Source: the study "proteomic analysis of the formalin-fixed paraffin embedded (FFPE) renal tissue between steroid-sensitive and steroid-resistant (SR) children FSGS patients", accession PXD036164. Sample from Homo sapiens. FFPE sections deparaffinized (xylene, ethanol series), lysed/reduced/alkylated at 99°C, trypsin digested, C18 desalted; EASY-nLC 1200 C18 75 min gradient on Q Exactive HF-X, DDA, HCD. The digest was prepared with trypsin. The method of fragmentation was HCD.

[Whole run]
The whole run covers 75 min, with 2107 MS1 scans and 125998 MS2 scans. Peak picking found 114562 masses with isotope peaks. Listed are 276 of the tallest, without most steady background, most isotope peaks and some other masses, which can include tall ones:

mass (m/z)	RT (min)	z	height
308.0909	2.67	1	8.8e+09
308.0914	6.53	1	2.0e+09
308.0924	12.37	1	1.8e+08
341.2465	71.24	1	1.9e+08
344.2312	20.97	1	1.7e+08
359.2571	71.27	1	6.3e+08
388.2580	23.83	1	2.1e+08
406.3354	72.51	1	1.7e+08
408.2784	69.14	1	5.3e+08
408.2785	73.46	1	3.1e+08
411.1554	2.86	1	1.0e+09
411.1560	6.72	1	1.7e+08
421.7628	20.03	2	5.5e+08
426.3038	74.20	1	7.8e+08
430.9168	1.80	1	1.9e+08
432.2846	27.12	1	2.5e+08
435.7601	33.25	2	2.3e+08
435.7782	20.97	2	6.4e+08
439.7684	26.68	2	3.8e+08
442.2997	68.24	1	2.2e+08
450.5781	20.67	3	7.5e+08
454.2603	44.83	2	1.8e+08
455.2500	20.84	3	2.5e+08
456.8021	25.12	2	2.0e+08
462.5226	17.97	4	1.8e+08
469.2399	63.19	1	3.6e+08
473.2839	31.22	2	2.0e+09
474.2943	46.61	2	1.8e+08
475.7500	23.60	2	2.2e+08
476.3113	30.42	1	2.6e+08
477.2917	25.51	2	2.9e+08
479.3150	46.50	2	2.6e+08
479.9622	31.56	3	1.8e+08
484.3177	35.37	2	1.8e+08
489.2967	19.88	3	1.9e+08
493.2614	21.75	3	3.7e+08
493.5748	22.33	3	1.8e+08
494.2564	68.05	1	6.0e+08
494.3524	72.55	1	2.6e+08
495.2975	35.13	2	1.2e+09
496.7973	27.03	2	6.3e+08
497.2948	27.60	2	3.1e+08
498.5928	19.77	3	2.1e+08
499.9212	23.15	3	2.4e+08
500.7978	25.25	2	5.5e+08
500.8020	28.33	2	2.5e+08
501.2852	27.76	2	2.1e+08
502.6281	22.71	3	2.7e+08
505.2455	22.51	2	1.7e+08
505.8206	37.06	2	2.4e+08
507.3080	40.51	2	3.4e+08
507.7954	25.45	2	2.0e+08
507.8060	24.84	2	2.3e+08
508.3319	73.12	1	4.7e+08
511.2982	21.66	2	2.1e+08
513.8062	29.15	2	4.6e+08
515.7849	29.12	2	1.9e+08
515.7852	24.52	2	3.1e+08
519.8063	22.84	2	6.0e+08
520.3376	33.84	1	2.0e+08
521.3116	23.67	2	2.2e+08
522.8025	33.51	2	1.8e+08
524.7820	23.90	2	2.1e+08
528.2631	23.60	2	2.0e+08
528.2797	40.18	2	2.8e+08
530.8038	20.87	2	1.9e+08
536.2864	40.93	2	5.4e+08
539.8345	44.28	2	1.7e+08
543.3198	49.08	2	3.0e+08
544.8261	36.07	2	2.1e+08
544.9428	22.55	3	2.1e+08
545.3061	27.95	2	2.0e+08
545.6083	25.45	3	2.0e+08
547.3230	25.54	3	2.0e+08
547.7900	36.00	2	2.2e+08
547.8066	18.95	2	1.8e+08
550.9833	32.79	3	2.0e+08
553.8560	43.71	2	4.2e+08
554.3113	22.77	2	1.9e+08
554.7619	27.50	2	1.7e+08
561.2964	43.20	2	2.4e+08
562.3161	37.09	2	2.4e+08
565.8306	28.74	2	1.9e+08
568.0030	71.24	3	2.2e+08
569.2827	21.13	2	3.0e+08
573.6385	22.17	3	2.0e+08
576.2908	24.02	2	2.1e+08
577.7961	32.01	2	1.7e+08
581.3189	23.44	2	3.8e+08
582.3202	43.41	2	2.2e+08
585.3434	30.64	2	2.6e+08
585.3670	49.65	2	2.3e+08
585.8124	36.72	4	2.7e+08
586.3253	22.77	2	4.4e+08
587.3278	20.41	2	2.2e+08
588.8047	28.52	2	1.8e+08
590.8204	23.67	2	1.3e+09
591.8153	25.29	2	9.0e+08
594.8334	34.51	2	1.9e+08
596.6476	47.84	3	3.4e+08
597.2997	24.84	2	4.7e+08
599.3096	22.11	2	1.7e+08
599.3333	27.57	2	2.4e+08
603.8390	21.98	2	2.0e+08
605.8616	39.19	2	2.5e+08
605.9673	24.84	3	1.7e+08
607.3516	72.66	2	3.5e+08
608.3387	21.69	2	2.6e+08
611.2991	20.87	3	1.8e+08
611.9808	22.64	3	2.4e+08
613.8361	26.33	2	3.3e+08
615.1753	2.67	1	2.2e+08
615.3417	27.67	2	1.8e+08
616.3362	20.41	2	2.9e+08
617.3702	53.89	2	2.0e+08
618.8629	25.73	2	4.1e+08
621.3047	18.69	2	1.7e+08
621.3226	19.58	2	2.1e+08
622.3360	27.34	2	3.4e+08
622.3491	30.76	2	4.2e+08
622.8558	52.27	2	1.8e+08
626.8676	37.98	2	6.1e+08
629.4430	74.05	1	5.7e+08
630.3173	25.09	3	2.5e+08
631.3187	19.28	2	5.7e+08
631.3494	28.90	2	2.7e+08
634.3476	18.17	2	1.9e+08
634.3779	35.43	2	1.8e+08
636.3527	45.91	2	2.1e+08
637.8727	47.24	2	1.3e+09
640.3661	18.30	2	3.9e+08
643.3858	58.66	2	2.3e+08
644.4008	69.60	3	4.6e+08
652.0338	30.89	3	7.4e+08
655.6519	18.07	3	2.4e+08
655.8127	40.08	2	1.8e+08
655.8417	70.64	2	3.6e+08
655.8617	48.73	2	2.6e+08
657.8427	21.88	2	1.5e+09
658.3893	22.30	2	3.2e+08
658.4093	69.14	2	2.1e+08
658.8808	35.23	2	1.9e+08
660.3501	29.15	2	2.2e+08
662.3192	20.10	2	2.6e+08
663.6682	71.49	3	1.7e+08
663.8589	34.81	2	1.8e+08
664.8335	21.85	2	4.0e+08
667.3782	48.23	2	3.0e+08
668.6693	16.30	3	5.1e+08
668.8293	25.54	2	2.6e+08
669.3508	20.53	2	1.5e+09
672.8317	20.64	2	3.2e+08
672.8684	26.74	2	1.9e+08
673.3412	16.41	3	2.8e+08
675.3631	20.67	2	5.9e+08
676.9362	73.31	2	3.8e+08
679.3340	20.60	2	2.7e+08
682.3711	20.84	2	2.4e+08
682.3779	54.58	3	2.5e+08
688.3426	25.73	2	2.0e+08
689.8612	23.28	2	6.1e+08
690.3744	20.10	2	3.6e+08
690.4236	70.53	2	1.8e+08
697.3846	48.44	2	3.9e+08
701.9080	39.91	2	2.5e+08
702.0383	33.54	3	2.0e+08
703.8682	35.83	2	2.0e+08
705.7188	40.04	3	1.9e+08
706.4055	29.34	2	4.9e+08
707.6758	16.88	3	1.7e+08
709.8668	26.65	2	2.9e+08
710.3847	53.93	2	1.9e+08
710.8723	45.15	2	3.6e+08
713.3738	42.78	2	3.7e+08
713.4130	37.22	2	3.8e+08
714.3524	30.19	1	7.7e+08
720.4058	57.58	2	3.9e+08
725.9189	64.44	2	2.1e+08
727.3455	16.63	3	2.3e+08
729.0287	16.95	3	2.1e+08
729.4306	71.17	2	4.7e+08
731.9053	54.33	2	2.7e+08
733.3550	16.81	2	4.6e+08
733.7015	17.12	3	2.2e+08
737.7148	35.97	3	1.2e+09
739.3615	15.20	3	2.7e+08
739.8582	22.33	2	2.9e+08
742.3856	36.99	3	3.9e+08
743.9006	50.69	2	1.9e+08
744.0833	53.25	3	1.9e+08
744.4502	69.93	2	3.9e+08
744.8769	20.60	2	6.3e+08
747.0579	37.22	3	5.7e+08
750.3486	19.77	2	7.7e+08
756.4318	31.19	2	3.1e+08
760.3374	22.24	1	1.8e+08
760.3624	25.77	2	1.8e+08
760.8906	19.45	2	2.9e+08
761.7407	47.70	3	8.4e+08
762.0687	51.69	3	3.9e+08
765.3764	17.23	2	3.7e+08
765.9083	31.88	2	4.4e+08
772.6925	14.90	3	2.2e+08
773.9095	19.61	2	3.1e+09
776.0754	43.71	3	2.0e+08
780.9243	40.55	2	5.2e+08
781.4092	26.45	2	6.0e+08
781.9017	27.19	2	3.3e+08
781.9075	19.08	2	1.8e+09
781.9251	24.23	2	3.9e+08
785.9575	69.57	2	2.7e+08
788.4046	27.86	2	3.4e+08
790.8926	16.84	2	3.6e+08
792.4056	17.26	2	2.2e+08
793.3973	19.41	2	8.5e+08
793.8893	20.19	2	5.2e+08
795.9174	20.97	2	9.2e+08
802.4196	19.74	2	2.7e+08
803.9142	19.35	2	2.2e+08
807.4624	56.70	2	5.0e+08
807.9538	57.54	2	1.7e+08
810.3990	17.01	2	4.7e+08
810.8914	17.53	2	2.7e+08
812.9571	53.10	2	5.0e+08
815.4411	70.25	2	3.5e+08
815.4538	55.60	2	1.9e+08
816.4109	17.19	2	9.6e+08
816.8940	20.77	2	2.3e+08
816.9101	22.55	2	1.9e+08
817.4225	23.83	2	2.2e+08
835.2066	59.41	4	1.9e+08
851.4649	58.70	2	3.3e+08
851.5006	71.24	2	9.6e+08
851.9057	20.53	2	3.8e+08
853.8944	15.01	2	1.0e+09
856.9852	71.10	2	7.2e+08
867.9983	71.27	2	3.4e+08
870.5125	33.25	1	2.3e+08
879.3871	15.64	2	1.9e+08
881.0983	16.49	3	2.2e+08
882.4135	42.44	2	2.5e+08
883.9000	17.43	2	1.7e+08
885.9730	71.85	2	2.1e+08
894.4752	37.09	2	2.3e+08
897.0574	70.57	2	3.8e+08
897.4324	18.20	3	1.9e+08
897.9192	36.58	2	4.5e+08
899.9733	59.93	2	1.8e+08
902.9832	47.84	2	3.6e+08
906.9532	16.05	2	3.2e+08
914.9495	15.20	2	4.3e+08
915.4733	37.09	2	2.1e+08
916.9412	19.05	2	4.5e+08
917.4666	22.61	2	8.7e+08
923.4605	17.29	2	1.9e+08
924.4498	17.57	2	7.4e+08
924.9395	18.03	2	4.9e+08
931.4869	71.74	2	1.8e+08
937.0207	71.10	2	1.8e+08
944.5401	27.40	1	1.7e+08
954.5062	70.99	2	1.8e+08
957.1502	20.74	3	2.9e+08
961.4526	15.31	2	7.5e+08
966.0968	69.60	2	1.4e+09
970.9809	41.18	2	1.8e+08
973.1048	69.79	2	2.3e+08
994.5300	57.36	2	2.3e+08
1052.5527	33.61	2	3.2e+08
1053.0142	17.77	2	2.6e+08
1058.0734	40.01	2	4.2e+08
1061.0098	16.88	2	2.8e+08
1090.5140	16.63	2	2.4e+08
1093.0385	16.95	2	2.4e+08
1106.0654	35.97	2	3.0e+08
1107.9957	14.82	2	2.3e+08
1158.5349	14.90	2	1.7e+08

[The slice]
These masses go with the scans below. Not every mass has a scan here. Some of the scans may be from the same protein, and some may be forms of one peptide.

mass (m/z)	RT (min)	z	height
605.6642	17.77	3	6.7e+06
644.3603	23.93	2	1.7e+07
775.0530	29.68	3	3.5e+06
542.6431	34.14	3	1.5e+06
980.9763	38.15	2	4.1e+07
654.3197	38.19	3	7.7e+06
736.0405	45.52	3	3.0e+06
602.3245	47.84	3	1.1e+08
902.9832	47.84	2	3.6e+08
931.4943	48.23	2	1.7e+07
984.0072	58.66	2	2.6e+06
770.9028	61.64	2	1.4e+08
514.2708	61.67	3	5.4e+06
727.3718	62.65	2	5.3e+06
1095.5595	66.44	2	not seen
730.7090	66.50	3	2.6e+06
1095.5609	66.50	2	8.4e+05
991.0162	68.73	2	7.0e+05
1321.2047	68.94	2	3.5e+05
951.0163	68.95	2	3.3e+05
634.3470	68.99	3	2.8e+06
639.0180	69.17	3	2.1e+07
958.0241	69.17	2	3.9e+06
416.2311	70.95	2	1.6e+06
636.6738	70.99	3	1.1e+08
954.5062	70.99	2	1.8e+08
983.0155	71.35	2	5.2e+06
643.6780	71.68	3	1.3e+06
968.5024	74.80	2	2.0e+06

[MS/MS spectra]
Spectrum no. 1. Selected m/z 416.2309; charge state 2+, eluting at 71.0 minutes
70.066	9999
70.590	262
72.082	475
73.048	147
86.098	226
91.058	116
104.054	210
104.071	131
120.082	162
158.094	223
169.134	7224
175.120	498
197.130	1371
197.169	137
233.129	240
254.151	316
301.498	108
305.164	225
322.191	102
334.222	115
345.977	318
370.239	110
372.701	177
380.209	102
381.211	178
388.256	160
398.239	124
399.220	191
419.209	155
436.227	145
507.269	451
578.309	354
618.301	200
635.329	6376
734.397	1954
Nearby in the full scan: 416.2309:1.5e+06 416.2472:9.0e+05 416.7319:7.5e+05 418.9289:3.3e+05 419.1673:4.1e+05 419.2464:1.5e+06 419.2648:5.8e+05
Fragment annotation: y1 175.120, y2 322.191, y3 436.227, y4 507.269, y5 578.309, y6 635.329, y7 734.397, b2 197.130, b3 254.151, y1-NH3 158.094, y2-NH3 305.164, y3-NH3 419.209, y6-NH3 618.301, a2 169.134, imm(P) 70.066, imm(V) 72.082, imm(F) 120.082
Proposed sequence: PVGAANFR 99%

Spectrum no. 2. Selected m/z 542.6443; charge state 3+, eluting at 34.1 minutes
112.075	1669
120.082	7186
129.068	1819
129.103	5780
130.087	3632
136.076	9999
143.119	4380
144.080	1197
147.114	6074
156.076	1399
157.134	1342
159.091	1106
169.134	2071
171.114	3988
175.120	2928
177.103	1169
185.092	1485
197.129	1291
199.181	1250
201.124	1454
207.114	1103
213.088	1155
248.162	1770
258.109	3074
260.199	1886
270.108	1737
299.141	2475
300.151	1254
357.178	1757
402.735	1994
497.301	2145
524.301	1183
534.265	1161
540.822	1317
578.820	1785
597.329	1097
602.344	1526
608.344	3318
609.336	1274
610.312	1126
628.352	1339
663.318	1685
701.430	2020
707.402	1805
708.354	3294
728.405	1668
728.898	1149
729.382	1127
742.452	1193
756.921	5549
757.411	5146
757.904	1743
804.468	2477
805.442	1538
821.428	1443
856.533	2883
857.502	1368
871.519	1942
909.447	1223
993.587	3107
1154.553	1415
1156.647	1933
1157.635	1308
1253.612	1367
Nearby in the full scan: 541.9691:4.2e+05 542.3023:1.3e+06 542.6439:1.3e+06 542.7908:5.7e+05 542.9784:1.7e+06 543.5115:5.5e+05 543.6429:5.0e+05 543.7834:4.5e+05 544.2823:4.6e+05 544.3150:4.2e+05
Fragment annotation: y1 147.114, y2 260.199, y7 856.533, y8 993.587, y8++ 497.301, y9 1156.647, y9++ 578.820, y10++ 628.352, y12++ 728.405, y13++ 756.921, b2 171.114, y1-H2O 129.103, y1-NH3 130.087, a2 143.119, int(GAE) 258.109, int(GAEV) 357.178, imm(Y) 136.076
Proposed sequence: IGAEVYHNLK[+27.9949]NVIK 75% / other 25%

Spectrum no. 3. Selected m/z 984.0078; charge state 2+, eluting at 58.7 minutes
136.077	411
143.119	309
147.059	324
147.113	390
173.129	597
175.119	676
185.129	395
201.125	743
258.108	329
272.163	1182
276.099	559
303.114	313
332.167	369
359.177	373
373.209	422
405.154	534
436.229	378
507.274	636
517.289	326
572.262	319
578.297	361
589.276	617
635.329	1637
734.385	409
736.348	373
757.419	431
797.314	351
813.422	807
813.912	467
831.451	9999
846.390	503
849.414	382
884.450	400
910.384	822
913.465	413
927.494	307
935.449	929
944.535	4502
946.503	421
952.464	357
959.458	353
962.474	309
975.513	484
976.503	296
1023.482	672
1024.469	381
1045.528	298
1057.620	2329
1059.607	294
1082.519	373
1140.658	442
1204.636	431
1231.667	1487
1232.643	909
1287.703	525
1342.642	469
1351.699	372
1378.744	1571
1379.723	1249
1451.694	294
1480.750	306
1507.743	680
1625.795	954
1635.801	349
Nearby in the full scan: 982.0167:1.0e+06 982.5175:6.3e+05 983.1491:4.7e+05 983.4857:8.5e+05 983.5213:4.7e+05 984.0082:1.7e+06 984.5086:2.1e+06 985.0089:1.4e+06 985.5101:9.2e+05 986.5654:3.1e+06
Compared with scan 1, the neutral mass is about 1135.55 Da heavier. Recurring here: scan 1's y1, y3, y4, y5, y6 and y7.
Fragment annotation: y1 175.119, y3 436.229, y4 507.274, y5 578.297, y6 635.329, y7 734.385, y8 831.451, y9 944.535, y10 1057.620, y11 1204.636, y12 1351.699, y13 1480.750, b3 359.177, b7 910.384, b8 1023.482, y9-NH3 927.494, y11-CH4SO 1140.658, b7-CH4SO 846.390, int(QE) 258.108
Proposed sequence: [+43.0058]-LAMQEFM[+15.9949]ILPVGAANFR 70% / other 30%

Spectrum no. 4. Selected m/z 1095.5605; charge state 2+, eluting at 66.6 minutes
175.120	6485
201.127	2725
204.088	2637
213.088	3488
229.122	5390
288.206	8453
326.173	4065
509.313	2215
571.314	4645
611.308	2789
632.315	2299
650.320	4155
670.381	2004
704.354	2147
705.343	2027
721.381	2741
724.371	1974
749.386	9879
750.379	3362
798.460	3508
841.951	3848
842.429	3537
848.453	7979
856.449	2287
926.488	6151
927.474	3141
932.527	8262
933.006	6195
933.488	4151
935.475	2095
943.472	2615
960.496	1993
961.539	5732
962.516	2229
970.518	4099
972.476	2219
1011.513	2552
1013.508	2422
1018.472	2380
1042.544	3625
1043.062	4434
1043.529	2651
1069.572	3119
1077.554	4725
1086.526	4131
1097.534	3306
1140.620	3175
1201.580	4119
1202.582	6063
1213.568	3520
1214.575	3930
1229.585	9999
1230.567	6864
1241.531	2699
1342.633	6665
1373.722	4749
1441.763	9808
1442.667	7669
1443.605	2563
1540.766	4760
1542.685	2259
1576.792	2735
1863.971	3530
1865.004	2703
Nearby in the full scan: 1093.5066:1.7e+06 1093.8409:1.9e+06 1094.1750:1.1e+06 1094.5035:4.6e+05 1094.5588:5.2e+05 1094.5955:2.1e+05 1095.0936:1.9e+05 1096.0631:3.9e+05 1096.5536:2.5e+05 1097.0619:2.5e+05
Fragment annotation: nothing assigned
Proposed sequence: none found

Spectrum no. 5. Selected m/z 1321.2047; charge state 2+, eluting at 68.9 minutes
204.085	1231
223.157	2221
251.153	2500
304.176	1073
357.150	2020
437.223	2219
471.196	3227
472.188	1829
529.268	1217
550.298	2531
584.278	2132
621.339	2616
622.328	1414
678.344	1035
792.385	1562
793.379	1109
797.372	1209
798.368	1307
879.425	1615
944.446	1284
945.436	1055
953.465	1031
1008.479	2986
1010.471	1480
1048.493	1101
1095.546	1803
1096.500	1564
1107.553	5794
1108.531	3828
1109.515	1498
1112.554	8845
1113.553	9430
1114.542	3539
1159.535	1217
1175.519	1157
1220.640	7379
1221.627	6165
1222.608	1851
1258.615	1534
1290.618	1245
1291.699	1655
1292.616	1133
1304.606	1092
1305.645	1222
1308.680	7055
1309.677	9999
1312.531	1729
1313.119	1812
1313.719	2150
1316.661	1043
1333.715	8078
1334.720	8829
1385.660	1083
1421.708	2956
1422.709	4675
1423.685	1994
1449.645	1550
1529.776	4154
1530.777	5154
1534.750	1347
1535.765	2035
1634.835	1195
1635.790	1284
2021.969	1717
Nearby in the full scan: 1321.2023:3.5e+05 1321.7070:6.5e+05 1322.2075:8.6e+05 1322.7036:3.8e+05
Fragment annotation: y4 357.150, y5 471.196, y6 584.278, y9 944.446, y11 1112.554, y13 1308.680, b2 251.153, b4 437.223, b5 550.298, b6 621.339, b7 678.344, b8 792.385, b9 879.425, b10 1008.479, b11 1107.553, b12 1220.640, b13 1333.715, b3-H2O 304.176, b13-NH3 1316.661, a2 223.157, y11 iso1 1113.553, y13 iso1 1309.677, b13 iso1 1334.720
Proposed sequence: HIADLAGNSEVILPVPAFNVINGGSH 99%

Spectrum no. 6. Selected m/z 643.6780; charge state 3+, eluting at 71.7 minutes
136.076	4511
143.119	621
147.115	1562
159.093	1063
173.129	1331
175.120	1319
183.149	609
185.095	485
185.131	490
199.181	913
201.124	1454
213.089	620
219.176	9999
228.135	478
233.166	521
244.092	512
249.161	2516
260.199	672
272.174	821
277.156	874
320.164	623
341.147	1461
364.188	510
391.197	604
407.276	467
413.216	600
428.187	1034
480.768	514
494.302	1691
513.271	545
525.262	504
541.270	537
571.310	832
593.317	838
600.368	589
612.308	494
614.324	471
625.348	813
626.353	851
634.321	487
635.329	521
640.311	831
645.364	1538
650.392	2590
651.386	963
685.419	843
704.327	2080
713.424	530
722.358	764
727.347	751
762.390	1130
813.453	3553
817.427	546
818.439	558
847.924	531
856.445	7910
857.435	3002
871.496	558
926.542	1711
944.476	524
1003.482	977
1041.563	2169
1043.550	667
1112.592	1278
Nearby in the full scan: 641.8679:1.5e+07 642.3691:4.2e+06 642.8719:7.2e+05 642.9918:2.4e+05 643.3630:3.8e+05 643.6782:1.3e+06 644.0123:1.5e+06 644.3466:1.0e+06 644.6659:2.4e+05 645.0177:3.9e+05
Fragment annotation: y1 147.115, y2 260.199, y4 494.302, y5 650.392, y6 813.453, y7 926.542, y8 1041.563, y9 1112.592, b2 277.156, b3 364.188, b6 704.327, b7 817.427, b9 1003.482, a2 249.161, int(PDQ) 341.147, int(K[+27.9949]SF) 391.197, imm(Y) 136.076
Proposed sequence: YISPDQLADLYK[+27.9949]SFIK 90%

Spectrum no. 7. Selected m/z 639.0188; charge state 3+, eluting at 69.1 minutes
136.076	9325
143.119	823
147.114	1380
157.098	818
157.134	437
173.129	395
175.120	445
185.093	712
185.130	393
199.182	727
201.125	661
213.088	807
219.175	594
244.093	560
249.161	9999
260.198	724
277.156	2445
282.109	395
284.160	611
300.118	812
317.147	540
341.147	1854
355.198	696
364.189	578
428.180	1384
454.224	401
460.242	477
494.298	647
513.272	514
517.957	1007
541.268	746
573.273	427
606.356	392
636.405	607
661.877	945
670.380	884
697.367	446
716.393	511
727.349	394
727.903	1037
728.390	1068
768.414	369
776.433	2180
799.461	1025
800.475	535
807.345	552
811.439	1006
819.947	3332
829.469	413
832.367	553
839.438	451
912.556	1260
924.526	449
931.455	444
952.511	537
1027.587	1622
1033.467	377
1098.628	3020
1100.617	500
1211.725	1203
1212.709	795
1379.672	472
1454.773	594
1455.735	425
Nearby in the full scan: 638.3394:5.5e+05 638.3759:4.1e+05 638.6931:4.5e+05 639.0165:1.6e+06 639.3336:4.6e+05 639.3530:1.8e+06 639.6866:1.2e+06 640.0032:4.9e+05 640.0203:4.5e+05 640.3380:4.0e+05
Relative to scan 6, this peptide measures about 13.98 Da lighter. The peaks in common include scan 6's b2, b3, y1, y2 and y4. Moved by the same mass: scan 6's y5 to 636.405, y6 to 799.461, y7 to 912.556, y8 to 1027.587, y9 to 1098.628.
Fragment annotation: y1 147.114, y2 260.198, y4 494.298, y5 636.405, y6 799.461, y7 912.556, y8 1027.587, y9 1098.628, y10 1211.725, y10++ 606.356, y11++ 670.380, y12 1454.773, y12++ 727.903, y13++ 776.433, y13+++ 517.957, y14++ 819.947, b2 277.156, b3 364.189, y11-NH3++ 661.877, y14-NH3++ 811.439, a2 249.161, int(SP-CO) 157.098, int(LA-CO) 157.134, int(IS-CO) 173.129, int(SP) 185.093, int(LA) 185.130, int(IS) 201.125, int(PD) 213.088, int(DQ) 244.093, int(SPD-H2O) 282.109, int(SPD) 300.118, int(PDQ) 341.147, int(SPDQ) 428.180, imm(Y) 136.076
Proposed sequence: YISPDQLADLYK[+14.0157]SFIK 90%

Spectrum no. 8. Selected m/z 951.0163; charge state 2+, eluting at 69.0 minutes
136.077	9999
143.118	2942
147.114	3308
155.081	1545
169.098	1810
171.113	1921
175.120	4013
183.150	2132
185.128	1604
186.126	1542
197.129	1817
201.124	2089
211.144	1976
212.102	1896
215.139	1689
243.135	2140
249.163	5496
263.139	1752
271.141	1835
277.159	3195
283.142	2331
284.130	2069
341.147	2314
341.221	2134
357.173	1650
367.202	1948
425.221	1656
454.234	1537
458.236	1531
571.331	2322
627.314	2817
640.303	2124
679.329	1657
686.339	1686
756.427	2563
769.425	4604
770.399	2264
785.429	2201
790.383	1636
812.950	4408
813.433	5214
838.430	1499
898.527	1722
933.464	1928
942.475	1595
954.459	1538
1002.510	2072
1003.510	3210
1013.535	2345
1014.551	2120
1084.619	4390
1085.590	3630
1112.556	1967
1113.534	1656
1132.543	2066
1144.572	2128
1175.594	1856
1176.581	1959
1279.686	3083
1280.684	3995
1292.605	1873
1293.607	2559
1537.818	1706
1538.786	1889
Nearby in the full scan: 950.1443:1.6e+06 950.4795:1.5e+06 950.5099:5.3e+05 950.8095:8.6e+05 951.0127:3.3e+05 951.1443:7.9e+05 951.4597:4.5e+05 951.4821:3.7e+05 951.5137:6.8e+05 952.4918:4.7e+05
Compared with scan 7, the neutral mass is about 14.02 Da lighter. Recurring here: scan 7's b2 and y1. Shifted by that mass, divided by the ion's charge: that scan's y7 to 898.527, y9 to 1084.619, y13++ to 769.425, y14++ to 812.950.
Fragment annotation: y1 147.114, y7 898.527, y9 1084.619, y13 1537.818, y13++ 769.425, y14++ 812.950, b2 277.159, a2 249.163, parent-NH3++ 942.475, int(PDQ) 341.147, int(PDQL) 454.234, int(PDQLAD) 640.303, imm(Y) 136.077
Proposed sequence: YISPDQLADLYKSFIK 90%

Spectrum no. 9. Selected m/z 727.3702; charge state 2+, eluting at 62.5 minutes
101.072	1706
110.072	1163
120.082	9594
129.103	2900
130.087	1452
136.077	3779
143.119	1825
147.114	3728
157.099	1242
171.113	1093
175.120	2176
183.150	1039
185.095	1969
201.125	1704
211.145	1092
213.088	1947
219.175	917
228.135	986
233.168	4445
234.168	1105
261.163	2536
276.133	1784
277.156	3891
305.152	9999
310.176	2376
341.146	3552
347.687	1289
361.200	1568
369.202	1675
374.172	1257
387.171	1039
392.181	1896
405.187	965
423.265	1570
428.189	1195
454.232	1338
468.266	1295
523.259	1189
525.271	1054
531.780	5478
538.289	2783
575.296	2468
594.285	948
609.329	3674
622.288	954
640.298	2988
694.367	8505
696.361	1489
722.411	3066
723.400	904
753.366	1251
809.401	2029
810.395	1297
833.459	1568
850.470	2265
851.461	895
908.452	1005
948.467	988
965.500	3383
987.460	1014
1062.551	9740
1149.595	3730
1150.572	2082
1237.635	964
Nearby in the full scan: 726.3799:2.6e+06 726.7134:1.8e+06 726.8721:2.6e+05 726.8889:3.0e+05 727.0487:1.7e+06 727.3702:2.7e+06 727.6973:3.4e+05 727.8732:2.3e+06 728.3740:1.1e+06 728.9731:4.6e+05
Fragment annotation: y1 147.114, y2 310.176, y3 423.265, y4 538.289, y5 609.329, y6 722.411, y7 850.470, y8 965.500, y9 1062.551, y9++ 531.780, y10 1149.595, y10++ 575.296, b2 305.152, b3 392.181, y1-H2O 129.103, y1-NH3 130.087, y8-NH3 948.467, b3-H2O 374.172, a2 277.156, int(SP-CO) 157.099, int(SP) 185.095, int(IS) 201.125, int(PD) 213.088, int(PDQ) 341.146, int(PDQL) 454.232, int(PDQLA) 525.271, int(PDQLAD) 640.298, imm(Q) 101.072, imm(Y) 136.077
Proposed sequence: [+27.9949]-YISPDQLADLYK 75% / other 25%

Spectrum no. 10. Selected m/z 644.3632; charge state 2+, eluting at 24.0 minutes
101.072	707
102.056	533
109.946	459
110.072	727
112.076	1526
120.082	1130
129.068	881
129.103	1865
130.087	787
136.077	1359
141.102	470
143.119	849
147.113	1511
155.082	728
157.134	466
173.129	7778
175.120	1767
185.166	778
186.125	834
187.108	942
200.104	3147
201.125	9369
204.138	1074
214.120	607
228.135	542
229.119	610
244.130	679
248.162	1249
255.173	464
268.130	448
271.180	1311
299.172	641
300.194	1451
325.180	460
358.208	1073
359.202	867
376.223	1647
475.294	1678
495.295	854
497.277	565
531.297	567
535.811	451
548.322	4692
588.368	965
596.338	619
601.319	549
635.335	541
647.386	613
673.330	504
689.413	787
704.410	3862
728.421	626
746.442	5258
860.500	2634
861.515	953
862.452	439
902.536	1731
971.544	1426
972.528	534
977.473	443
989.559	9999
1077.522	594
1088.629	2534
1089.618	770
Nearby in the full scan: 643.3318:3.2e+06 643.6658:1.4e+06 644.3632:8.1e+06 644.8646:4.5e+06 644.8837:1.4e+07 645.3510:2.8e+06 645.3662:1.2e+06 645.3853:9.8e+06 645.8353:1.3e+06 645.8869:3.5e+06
Fragment annotation: y1 175.120, y4 548.322, y5 647.386, y6 704.410, y7 860.500, y8 989.559, y9 1088.629, b2 129.068, b3 200.104, b4 299.172, y4-NH3 531.297, y8-H2O 971.544, y8-NH3 972.528, y9-H2O++ 535.811, a2 101.072, a4 271.180, int(GAV) 228.135, imm(E) 102.056, imm(Y) 136.077
Proposed sequence: AGAVEK[+27.9949]GVPLYR 90%

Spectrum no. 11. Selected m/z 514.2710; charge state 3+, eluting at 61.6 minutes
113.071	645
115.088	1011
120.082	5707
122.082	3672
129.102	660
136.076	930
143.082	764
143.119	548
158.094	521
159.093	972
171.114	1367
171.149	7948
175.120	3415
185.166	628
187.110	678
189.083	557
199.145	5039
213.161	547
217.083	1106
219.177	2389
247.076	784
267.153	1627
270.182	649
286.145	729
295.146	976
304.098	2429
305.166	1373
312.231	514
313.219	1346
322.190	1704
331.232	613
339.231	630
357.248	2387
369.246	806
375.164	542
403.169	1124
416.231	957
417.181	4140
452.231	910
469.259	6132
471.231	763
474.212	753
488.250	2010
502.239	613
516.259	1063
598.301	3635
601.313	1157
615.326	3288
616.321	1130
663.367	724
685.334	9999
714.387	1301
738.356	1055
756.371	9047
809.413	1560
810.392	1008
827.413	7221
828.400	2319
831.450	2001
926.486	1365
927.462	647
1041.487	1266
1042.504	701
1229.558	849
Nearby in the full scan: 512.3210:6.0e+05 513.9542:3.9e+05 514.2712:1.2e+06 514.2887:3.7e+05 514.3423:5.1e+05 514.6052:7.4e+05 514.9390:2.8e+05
Fragment annotation: y1 175.120, y2 322.190, y3 469.259, y4 598.301, y5 685.334, y6 756.371, y7 827.413, y8 926.486, y11 1229.558, b2 199.145, b3 312.231, b4 369.246, b6 615.326, b7 714.387, y1-NH3 158.094, y2-NH3 305.166, y3-NH3 452.231, y6-H2O 738.356, y7-NH3 810.392, a2 171.149, int(AA-CO) 115.088, int(AA) 143.082, int(IG-CO) 143.119, int(IG) 171.114, int(VI-CO) 185.166, int(VI) 213.161, int(SE) 217.083, int(MD) 247.076, int(FF-CO) 267.153, int(VIG) 270.182, int(FF) 295.146, int(GMD) 304.098, int(GMDV) 403.169, int(IGMD) 417.181, imm(F) 120.082
Proposed sequence: VVIGMDVAASEFFR 99%

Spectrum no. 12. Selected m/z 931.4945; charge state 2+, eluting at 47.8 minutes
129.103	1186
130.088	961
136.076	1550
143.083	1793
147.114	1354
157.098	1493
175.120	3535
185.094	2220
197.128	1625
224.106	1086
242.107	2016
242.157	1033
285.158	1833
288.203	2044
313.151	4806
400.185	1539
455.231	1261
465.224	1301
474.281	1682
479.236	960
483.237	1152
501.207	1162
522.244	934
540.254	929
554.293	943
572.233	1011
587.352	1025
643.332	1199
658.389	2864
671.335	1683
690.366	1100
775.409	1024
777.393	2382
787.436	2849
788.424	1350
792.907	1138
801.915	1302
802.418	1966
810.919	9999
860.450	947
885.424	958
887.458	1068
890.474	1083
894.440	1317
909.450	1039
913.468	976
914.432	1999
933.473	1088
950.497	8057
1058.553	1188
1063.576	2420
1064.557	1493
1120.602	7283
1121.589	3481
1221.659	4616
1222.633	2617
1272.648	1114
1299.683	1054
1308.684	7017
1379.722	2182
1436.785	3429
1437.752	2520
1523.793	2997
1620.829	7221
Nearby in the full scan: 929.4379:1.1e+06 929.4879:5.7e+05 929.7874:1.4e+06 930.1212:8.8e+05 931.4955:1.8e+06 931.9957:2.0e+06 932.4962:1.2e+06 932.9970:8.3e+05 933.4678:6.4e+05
Fragment annotation: y1 175.120, y2 288.203, y4 587.352, y5 658.389, y6 787.436, y7 950.497, y8 1063.576, y9 1120.602, y10 1221.659, y11 1308.684, y12 1379.722, y12++ 690.366, y14 1523.793, y15 1620.829, y15++ 810.919, y16++ 860.450, b2 143.083, b7 554.293, y7-NH3 933.473, y15-H2O++ 801.915, y17-NH3++ 887.458, int(PS-CO) 157.098, int(PS) 185.094, int(VP) 197.128, int(PSGA) 313.151, int(PSGAS) 400.185, imm(Y) 136.076, y15-H2O++ iso1 802.418
Proposed sequence: AAVPSGASTGIYEALE[+57.0215]LR 75% / other 25%

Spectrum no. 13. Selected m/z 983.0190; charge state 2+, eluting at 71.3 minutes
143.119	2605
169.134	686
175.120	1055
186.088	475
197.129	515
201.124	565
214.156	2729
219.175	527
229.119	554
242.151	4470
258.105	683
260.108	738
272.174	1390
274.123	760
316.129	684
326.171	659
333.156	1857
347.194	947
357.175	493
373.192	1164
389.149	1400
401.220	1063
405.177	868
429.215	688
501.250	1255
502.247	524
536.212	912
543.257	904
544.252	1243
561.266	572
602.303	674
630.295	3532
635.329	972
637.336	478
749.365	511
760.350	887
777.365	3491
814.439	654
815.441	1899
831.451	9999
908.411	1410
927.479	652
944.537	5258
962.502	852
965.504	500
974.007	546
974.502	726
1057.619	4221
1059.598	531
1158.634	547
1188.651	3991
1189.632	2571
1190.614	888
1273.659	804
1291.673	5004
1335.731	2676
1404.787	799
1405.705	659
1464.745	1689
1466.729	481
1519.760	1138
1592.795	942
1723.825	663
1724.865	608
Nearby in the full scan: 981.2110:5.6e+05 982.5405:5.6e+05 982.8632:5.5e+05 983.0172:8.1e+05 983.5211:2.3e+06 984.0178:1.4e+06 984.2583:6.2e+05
Fragment annotation: y1 175.120, y6 635.329, y8 831.451, y9 944.537, y10 1057.619, y11 1188.651, y12 1335.731, b2 242.151, b3 373.192, b4 501.250, b5 630.295, b6 777.365, b7 908.411, a1 143.119, a2 214.156, a5 602.303, a6 749.365, parent-H2O++ 974.007, parent-NH3++ 974.502, int(PV-CO) 169.134, int(AN) 186.088, int(PV) 197.129, int(MQ) 260.108, int(ANF) 333.156, int(MQE) 389.149, int(QEF) 405.177
Proposed sequence: [+57.0215]-LAMQEFMILPVGAANFR 75% / other 25%

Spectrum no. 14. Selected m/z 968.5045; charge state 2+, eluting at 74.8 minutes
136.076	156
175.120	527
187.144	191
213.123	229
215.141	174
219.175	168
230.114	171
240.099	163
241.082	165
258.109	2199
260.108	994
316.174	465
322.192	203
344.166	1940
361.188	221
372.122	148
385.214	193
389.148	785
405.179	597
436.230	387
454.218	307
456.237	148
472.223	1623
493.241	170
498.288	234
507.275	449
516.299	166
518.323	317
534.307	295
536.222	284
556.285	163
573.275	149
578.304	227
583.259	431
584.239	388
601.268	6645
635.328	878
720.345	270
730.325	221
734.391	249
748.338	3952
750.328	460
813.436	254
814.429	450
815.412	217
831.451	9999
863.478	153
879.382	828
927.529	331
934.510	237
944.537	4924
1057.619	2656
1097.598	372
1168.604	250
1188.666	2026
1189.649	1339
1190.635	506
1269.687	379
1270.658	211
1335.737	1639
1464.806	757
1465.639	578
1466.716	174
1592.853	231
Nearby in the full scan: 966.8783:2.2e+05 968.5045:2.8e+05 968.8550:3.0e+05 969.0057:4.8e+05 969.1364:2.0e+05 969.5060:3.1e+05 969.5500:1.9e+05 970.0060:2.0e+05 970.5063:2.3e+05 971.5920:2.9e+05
Relative to scan 1, this peptide measures about 1104.55 Da heavier. Recurring here: that scan's y1, y2, y3, y4, y5, y6 and y7.
Fragment annotation: y1 175.120, y2 322.192, y3 436.230, y4 507.275, y5 578.304, y6 635.328, y7 734.391, y8 831.451, y9 944.537, y10 1057.619, y11 1188.666, y12 1335.737, y14 1592.853, b2 213.123, b3 344.166, b4 472.223, b5 601.268, b6 748.338, b7 879.382, y8-NH3 814.429, b4-H2O 454.218, b5-H2O 583.259, b5-NH3 584.239, b6-H2O 730.325, a3 316.174, a5 573.275, a6 720.345, int(QE-CO) 230.114, int(QE-H2O) 240.099, int(QE) 258.109, int(MQ) 260.108, int(MQE) 389.148, int(QEF) 405.179, int(MQEF) 536.222
Proposed sequence: [+27.9949]-LAMQEFMILPVGAANFR 90%

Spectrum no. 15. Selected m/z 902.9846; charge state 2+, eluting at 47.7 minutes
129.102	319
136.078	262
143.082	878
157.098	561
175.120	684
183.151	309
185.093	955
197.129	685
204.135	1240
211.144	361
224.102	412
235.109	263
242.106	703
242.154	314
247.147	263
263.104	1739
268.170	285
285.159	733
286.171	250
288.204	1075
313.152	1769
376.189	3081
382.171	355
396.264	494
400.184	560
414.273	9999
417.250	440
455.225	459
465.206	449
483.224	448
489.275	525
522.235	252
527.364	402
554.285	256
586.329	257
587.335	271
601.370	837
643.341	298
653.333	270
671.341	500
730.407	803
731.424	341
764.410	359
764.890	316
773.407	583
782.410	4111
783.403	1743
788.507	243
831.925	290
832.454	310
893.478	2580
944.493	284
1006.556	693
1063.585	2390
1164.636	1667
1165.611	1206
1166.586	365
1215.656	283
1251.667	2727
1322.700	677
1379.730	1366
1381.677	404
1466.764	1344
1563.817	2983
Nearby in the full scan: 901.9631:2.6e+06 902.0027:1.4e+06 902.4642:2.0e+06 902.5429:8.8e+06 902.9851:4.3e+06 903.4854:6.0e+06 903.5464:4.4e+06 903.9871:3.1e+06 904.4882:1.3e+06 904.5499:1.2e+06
Fragment annotation: y1 175.120, y2 288.204, y3 417.250, y5 601.370, y6 730.407, y7 893.478, y8 1006.556, y9 1063.585, y10 1164.636, y11 1251.667, y12 1322.700, y13 1379.730, y14 1466.764, y15 1563.817, y15++ 782.410, b2 143.082, b3 242.154, y12-NH3++ 653.333, y15-H2O++ 773.407, int(PS-CO) 157.098, int(PS) 185.093, int(VP) 197.129, int(PSGA) 313.152, int(PSGAS) 400.184, imm(Y) 136.078
Proposed sequence: AAVPSGASTGIYEALELR 99%

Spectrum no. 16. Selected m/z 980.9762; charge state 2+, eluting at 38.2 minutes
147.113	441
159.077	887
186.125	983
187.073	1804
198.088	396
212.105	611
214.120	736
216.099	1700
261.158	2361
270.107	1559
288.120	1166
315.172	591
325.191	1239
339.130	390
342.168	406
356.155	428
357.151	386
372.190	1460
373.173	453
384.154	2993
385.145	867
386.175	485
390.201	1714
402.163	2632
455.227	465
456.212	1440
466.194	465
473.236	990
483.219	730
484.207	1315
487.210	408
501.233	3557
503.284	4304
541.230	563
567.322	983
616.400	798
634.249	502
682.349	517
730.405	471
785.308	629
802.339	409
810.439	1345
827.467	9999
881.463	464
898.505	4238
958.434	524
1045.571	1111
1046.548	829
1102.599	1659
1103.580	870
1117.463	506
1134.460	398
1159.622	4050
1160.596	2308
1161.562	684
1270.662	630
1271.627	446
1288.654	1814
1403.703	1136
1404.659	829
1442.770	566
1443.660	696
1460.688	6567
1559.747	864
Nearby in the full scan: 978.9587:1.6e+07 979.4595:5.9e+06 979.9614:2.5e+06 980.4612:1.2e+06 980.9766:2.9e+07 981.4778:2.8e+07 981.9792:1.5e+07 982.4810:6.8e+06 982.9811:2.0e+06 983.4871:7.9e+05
Fragment annotation: y1 147.113, y2 261.158, y3 390.201, y4 503.284, y6 730.405, y7 827.467, y8 898.505, y9 1045.571, y10 1102.599, y11 1159.622, y12 1288.654, y13 1403.703, y14 1460.688, b2 187.073, b3 288.120, b4 402.163, b5 501.233, b12 1134.460, y3-H2O 372.190, y3-NH3 373.173, y7-NH3 810.439, y8-NH3 881.463, y12-H2O 1270.662, y12-NH3 1271.627, y14-NH3 1443.660, b3-H2O 270.107, b4-H2O 384.154, b5-H2O 483.219, b5-NH3 484.207, b6-NH3 541.230, b8-NH3 785.308, b12-NH3 1117.463, a2 159.077, a5 473.236, int(NV-CO) 186.125, int(TN-H2O) 198.088, int(PN) 212.105, int(NV) 214.120, int(TN) 216.099, int(PNI) 325.191
Proposed sequence: DATNVGDEGGFAPNILENK 99%

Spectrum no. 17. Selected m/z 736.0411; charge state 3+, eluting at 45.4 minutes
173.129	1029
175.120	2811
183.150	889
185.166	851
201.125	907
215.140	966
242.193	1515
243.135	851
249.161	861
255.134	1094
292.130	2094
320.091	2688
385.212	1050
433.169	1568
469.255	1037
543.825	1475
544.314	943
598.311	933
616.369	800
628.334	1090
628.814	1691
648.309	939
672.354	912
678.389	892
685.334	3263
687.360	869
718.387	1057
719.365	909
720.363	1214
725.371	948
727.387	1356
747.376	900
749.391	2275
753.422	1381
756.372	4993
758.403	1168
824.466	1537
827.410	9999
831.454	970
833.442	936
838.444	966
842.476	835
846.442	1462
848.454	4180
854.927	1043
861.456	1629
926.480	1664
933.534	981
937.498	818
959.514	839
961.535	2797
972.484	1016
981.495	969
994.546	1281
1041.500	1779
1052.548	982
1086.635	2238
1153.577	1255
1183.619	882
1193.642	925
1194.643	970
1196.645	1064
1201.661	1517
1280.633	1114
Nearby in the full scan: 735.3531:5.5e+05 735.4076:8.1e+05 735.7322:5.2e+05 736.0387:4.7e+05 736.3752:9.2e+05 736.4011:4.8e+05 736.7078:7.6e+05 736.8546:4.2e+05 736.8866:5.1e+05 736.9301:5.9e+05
Fragment annotation: nothing assigned
Proposed sequence: no reliable match

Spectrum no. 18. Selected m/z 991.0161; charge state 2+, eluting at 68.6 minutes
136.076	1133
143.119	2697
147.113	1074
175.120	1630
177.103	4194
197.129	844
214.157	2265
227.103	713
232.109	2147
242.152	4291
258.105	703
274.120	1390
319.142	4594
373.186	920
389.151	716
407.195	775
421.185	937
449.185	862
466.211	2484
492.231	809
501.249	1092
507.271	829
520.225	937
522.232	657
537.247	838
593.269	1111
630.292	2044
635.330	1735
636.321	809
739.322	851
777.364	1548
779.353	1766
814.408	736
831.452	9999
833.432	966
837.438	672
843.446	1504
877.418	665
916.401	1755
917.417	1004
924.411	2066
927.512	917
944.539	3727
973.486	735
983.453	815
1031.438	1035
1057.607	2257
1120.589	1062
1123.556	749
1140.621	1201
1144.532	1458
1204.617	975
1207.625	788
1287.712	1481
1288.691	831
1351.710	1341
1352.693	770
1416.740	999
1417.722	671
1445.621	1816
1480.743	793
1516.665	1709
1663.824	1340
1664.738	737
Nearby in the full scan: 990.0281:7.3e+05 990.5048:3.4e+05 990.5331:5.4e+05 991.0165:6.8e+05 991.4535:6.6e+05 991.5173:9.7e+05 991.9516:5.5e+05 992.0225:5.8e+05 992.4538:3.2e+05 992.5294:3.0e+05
Relative to scan 14, this peptide measures about 45.02 Da heavier. Recurring here: that scan's y1, y4, y6, y8, y9 and y10. Shifted by that mass: scan 14's b7 to 924.411.
Fragment annotation: y1 175.120, y4 507.271, y6 635.330, y8 831.452, y9 944.539, y10 1057.607, y12 1351.710, y13 1480.743, b2 242.152, b3 373.186, b4 501.249, b5 630.292, b6 777.364, b7 924.411, y8-NH3 814.408, y9-NH3 927.512, b8-CH4SO 973.486, a1 143.119, a2 214.157, int(PV) 197.129, int(MQE) 389.151
Proposed sequence: [+57.0215]-LAMQEFM[+15.9949]ILPVGAANFR 75% / other 25%

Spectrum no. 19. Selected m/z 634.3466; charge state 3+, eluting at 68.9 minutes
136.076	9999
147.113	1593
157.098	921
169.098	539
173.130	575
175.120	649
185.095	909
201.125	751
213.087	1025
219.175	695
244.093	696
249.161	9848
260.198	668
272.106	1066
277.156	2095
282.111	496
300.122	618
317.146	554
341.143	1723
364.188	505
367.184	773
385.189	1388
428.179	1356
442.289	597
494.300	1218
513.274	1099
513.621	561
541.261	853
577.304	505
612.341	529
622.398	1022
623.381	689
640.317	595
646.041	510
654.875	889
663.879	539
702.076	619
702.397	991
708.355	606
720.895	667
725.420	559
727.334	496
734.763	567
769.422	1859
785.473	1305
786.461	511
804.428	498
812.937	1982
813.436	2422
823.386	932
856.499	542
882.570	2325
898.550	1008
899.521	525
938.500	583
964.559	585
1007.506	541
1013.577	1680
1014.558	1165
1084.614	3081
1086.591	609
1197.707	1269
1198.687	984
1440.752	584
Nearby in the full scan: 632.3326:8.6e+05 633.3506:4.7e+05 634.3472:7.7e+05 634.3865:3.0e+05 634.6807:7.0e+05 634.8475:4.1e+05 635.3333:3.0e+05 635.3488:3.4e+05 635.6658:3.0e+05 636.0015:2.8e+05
Same neutral mass as scan 8, at another charge and at about the same time. Shared peaks include that scan's b2, y1, y9, y13++ and y14++.
Fragment annotation: y1 147.113, y2 260.198, y4 494.300, y5 622.398, y7 898.550, y8 1013.577, y9 1084.614, y10 1197.707, y12++ 720.895, y13++ 769.422, y14++ 812.937, b2 277.156, b3 364.188, y11-NH3++ 654.875, y14-NH3++ 804.428, a2 249.161, int(SP-CO) 157.098, int(IS-CO) 173.130, int(SP) 185.095, int(IS) 201.125, int(PD) 213.087, int(DQ) 244.093, int(SPD-H2O) 282.111, int(SPD) 300.122, int(SPDQ) 428.179, imm(Y) 136.076, y14++ iso1 813.436
Proposed sequence: YISPDQLADLYKSFIK 99%

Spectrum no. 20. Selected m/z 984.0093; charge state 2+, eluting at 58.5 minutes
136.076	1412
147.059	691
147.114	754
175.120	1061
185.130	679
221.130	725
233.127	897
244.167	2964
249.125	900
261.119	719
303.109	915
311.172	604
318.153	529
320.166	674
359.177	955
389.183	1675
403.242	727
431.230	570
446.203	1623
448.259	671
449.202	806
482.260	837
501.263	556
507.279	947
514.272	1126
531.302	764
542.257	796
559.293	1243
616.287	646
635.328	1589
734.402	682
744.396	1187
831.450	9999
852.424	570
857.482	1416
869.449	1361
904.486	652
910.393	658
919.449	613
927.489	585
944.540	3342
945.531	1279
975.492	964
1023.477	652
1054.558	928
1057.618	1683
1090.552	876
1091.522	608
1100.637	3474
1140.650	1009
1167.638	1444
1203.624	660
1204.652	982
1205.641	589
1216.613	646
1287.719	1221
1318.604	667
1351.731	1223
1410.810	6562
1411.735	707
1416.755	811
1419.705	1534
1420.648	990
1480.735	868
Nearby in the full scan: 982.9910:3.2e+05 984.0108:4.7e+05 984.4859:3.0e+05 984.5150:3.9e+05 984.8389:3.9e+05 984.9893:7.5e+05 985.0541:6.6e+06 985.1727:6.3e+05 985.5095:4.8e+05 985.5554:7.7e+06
Against scan 14, the neutral mass is about 31.01 Da heavier. The peaks in common include that scan's y1, y4, y6, y7, y8, y9 and y10. Moved by the same mass: scan 14's b7 to 910.393.
Fragment annotation: y1 175.120, y4 507.279, y6 635.328, y7 734.402, y8 831.450, y9 944.540, y10 1057.618, y11 1204.652, y12 1351.731, b3 359.177, b5 616.287, b7 910.393, b8 1023.477, parent-NH3++ 975.492
Proposed sequence: [+43.0058]-LAMQEFM[+15.9949]ILPVGAANFR 60% / other 40%

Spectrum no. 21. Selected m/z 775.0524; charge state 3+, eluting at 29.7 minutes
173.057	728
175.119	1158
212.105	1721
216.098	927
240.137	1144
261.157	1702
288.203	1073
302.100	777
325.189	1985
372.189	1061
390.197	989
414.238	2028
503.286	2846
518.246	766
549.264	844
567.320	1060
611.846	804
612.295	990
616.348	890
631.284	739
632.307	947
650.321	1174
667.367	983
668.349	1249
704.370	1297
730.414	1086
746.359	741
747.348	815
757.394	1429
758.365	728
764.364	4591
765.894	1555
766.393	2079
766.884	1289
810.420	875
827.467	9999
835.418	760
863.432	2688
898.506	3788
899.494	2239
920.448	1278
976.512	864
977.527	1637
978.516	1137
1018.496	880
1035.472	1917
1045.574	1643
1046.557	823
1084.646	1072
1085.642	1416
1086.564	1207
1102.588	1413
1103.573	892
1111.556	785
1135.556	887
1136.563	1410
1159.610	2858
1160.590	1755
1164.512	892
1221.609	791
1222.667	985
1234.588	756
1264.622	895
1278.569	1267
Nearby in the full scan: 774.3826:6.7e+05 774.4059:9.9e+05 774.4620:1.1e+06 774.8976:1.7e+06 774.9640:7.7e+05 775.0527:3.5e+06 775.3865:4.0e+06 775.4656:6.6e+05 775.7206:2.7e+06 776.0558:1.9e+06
Against scan 16, this peptide measures about 362.20 Da heavier. Shared peaks include that scan's y3, y4, y6, y7, y8, y9, y10 and y11. Shifted by that mass: scan 16's b2 to 549.264 (b5 here), b3 to 650.321 (b6 here), b4 to 764.364 (b7 here), b5 to 863.432 (b8 here).
Fragment annotation: y2 261.157, y3 390.197, y4 503.286, y6 730.414, y7 827.467, y7++ 414.238, y8 898.506, y9 1045.574, y10 1102.588, y11 1159.610, b5 549.264, b6 650.321, b7 764.364, b8 863.432, b9 920.448, b10 1035.472, b10++ 518.246, b11 1164.512, b13 1278.569, y3-H2O 372.189, b6-H2O 632.307, b7-H2O 746.359, b7-NH3 747.348, b13-NH3++ 631.284, int(GD) 173.057, int(PN) 212.105, int(TN) 216.098, int(GDE) 302.100, int(PNI) 325.189, int(PNILE) 567.320
Proposed sequence: YGK[+14.0157]DATNVGDEGGFAPNILENK 65% / YGKD[+14.0157]ATNVGDEGGFAPNILENK 20% / other 15%
The doubt is over which residue is modified.

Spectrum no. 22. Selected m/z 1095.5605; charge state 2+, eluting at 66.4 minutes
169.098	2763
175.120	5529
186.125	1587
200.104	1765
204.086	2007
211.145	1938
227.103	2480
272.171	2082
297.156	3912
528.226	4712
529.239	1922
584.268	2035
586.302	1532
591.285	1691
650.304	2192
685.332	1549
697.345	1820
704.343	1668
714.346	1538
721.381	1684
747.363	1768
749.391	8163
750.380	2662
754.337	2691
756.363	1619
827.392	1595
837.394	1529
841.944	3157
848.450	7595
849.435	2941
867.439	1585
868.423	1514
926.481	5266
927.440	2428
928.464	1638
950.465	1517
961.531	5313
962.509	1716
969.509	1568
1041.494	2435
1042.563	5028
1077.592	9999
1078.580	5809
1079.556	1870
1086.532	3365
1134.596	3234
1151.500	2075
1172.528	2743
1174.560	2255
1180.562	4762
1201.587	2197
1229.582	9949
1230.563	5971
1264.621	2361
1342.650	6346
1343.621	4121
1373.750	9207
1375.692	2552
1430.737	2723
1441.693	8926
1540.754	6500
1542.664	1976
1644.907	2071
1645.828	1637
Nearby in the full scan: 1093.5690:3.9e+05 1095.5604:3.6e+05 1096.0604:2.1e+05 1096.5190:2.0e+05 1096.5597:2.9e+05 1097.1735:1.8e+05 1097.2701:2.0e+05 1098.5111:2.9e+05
Against scan 11, the neutral mass is about 649.32 Da heavier. Recurring here: that scan's y1, y5, y6, y8 and y11. Moved by the same mass: that scan's b2 to 848.450 (b8 here), b3 to 961.531 (b9 here), b6 to 1264.621 (b12 here).
Fragment annotation: y1 175.120, y5 685.332, y6 756.363, y7 827.392, y8 926.481, y9 1041.494, y10 1172.528, y11 1229.582, y12 1342.650, y13 1441.693, y14 1540.754, y15++ 841.944, b6 650.304, b7 749.391, b8 848.450, b9 961.531, b12 1264.621, a7 721.381, parent-H2O++ 1086.532
Proposed sequence: AGYTDK[+14.0157]VVIGMDVAASEFFR 85% / other 15%

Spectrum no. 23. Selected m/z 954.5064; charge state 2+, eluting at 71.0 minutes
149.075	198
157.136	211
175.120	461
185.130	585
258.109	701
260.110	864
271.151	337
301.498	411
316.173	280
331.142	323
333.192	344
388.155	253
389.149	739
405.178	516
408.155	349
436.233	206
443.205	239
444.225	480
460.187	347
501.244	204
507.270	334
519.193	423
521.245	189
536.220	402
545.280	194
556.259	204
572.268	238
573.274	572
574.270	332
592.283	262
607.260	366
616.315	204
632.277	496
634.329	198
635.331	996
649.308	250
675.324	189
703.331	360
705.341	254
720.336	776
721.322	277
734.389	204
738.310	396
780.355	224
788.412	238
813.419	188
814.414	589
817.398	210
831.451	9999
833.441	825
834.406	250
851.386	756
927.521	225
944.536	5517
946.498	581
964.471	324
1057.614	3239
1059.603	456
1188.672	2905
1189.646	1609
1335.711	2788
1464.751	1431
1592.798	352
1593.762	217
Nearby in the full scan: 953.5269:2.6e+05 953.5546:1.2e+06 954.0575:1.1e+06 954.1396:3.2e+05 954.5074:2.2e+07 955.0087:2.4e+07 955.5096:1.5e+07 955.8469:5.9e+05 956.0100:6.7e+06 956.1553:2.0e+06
Compared with scan 14, the neutral mass is about 28.00 Da lighter. The peaks in common include that scan's y4, y6, y7, y8, y9, y10, y11 and y12. Moved by the same mass: that scan's b2 to 185.130, b3 to 316.173, b4 to 444.225, b5 to 573.274, b6 to 720.336.
Fragment annotation: y1 175.120, y3 436.233, y4 507.270, y6 635.331, y7 734.389, y8 831.451, y9 944.536, y10 1057.614, y11 1188.672, y12 1335.711, y13 1464.751, b2 185.130, b3 316.173, b4 444.225, b5 573.274, b6 720.336, b7 851.386, b8 964.471, y8-NH3 814.414, y9-NH3 927.521, y14-NH3++ 788.412, a2 157.136, a5 545.280, int(QE) 258.109, int(MQ) 260.110, int(MQE) 389.149, int(QEF) 405.178, int(AMQE) 460.187, int(EFMI) 521.245, int(MQEF) 536.220
Proposed sequence: LAMQEFMILPVGAANFR 99%

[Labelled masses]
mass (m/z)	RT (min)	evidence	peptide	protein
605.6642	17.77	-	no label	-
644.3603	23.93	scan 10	AGAVEK[+27.9949]GVPLYR	ENO1
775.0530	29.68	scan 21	YGK[+14.0157]DATNVGDEGGFAPNILENK (site uncertain)	ENO1
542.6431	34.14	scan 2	IGAEVYHNLK[+27.9949]NVIK (uncertain)	ENO1, if the peptide is right
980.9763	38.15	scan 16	DATNVGDEGGFAPNILENK	ENO1
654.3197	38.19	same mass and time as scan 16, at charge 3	DATNVGDEGGFAPNILENK	ENO1
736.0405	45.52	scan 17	no label	-
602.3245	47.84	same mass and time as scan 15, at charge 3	AAVPSGASTGIYEALELR	ENO1 (or a close relative)
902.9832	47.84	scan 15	AAVPSGASTGIYEALELR	ENO1 (or a close relative)
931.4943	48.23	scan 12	AAVPSGASTGIYEALE[+57.0215]LR (uncertain)	ENO1 (or a close relative), if the peptide is right
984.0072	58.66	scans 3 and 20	[+43.0058]-LAMQEFM[+15.9949]ILPVGAANFR (uncertain)	ENO1, if the peptide is right
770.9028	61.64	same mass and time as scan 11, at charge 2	VVIGMDVAASEFFR	ENO1
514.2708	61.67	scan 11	VVIGMDVAASEFFR	ENO1
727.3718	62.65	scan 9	[+27.9949]-YISPDQLADLYK (uncertain)	ENO1, if the peptide is right
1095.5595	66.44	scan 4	no label	-
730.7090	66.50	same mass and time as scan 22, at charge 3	AGYTDK[+14.0157]VVIGMDVAASEFFR	ENO1
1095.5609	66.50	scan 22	AGYTDK[+14.0157]VVIGMDVAASEFFR	ENO1
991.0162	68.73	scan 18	[+57.0215]-LAMQEFM[+15.9949]ILPVGAANFR (uncertain)	ENO1, if the peptide is right
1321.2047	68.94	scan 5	HIADLAGNSEVILPVPAFNVINGGSH	ENO1
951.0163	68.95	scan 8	YISPDQLADLYKSFIK	ENO1
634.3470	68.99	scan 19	YISPDQLADLYKSFIK	ENO1
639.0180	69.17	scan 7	YISPDQLADLYK[+14.0157]SFIK	ENO1
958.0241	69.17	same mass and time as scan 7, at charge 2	YISPDQLADLYK[+14.0157]SFIK	ENO1
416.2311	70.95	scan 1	PVGAANFR	ENO1
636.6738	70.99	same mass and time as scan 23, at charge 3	LAMQEFMILPVGAANFR	ENO1
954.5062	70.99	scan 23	LAMQEFMILPVGAANFR	ENO1
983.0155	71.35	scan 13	[+57.0215]-LAMQEFMILPVGAANFR (uncertain)	ENO1, if the peptide is right
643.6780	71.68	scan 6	YISPDQLADLYK[+27.9949]SFIK	ENO1
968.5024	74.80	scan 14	[+27.9949]-LAMQEFMILPVGAANFR	ENO1

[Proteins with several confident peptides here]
- Scans 1, 5, 6, 7, 8, 10, 11, 14, 15, 16, 19, 21, 22 and 23: 10 peptides of Alpha-enolase (ENO1, P06733). These scans cover residues 33-50, 121-158, 163-179, 200-221, 234-253 and 270-285 of its 434 residues. 1 of the peptides could also come from a close relative. Scans 2, 3, 9, 12, 13, 18 and 20 may belong here too.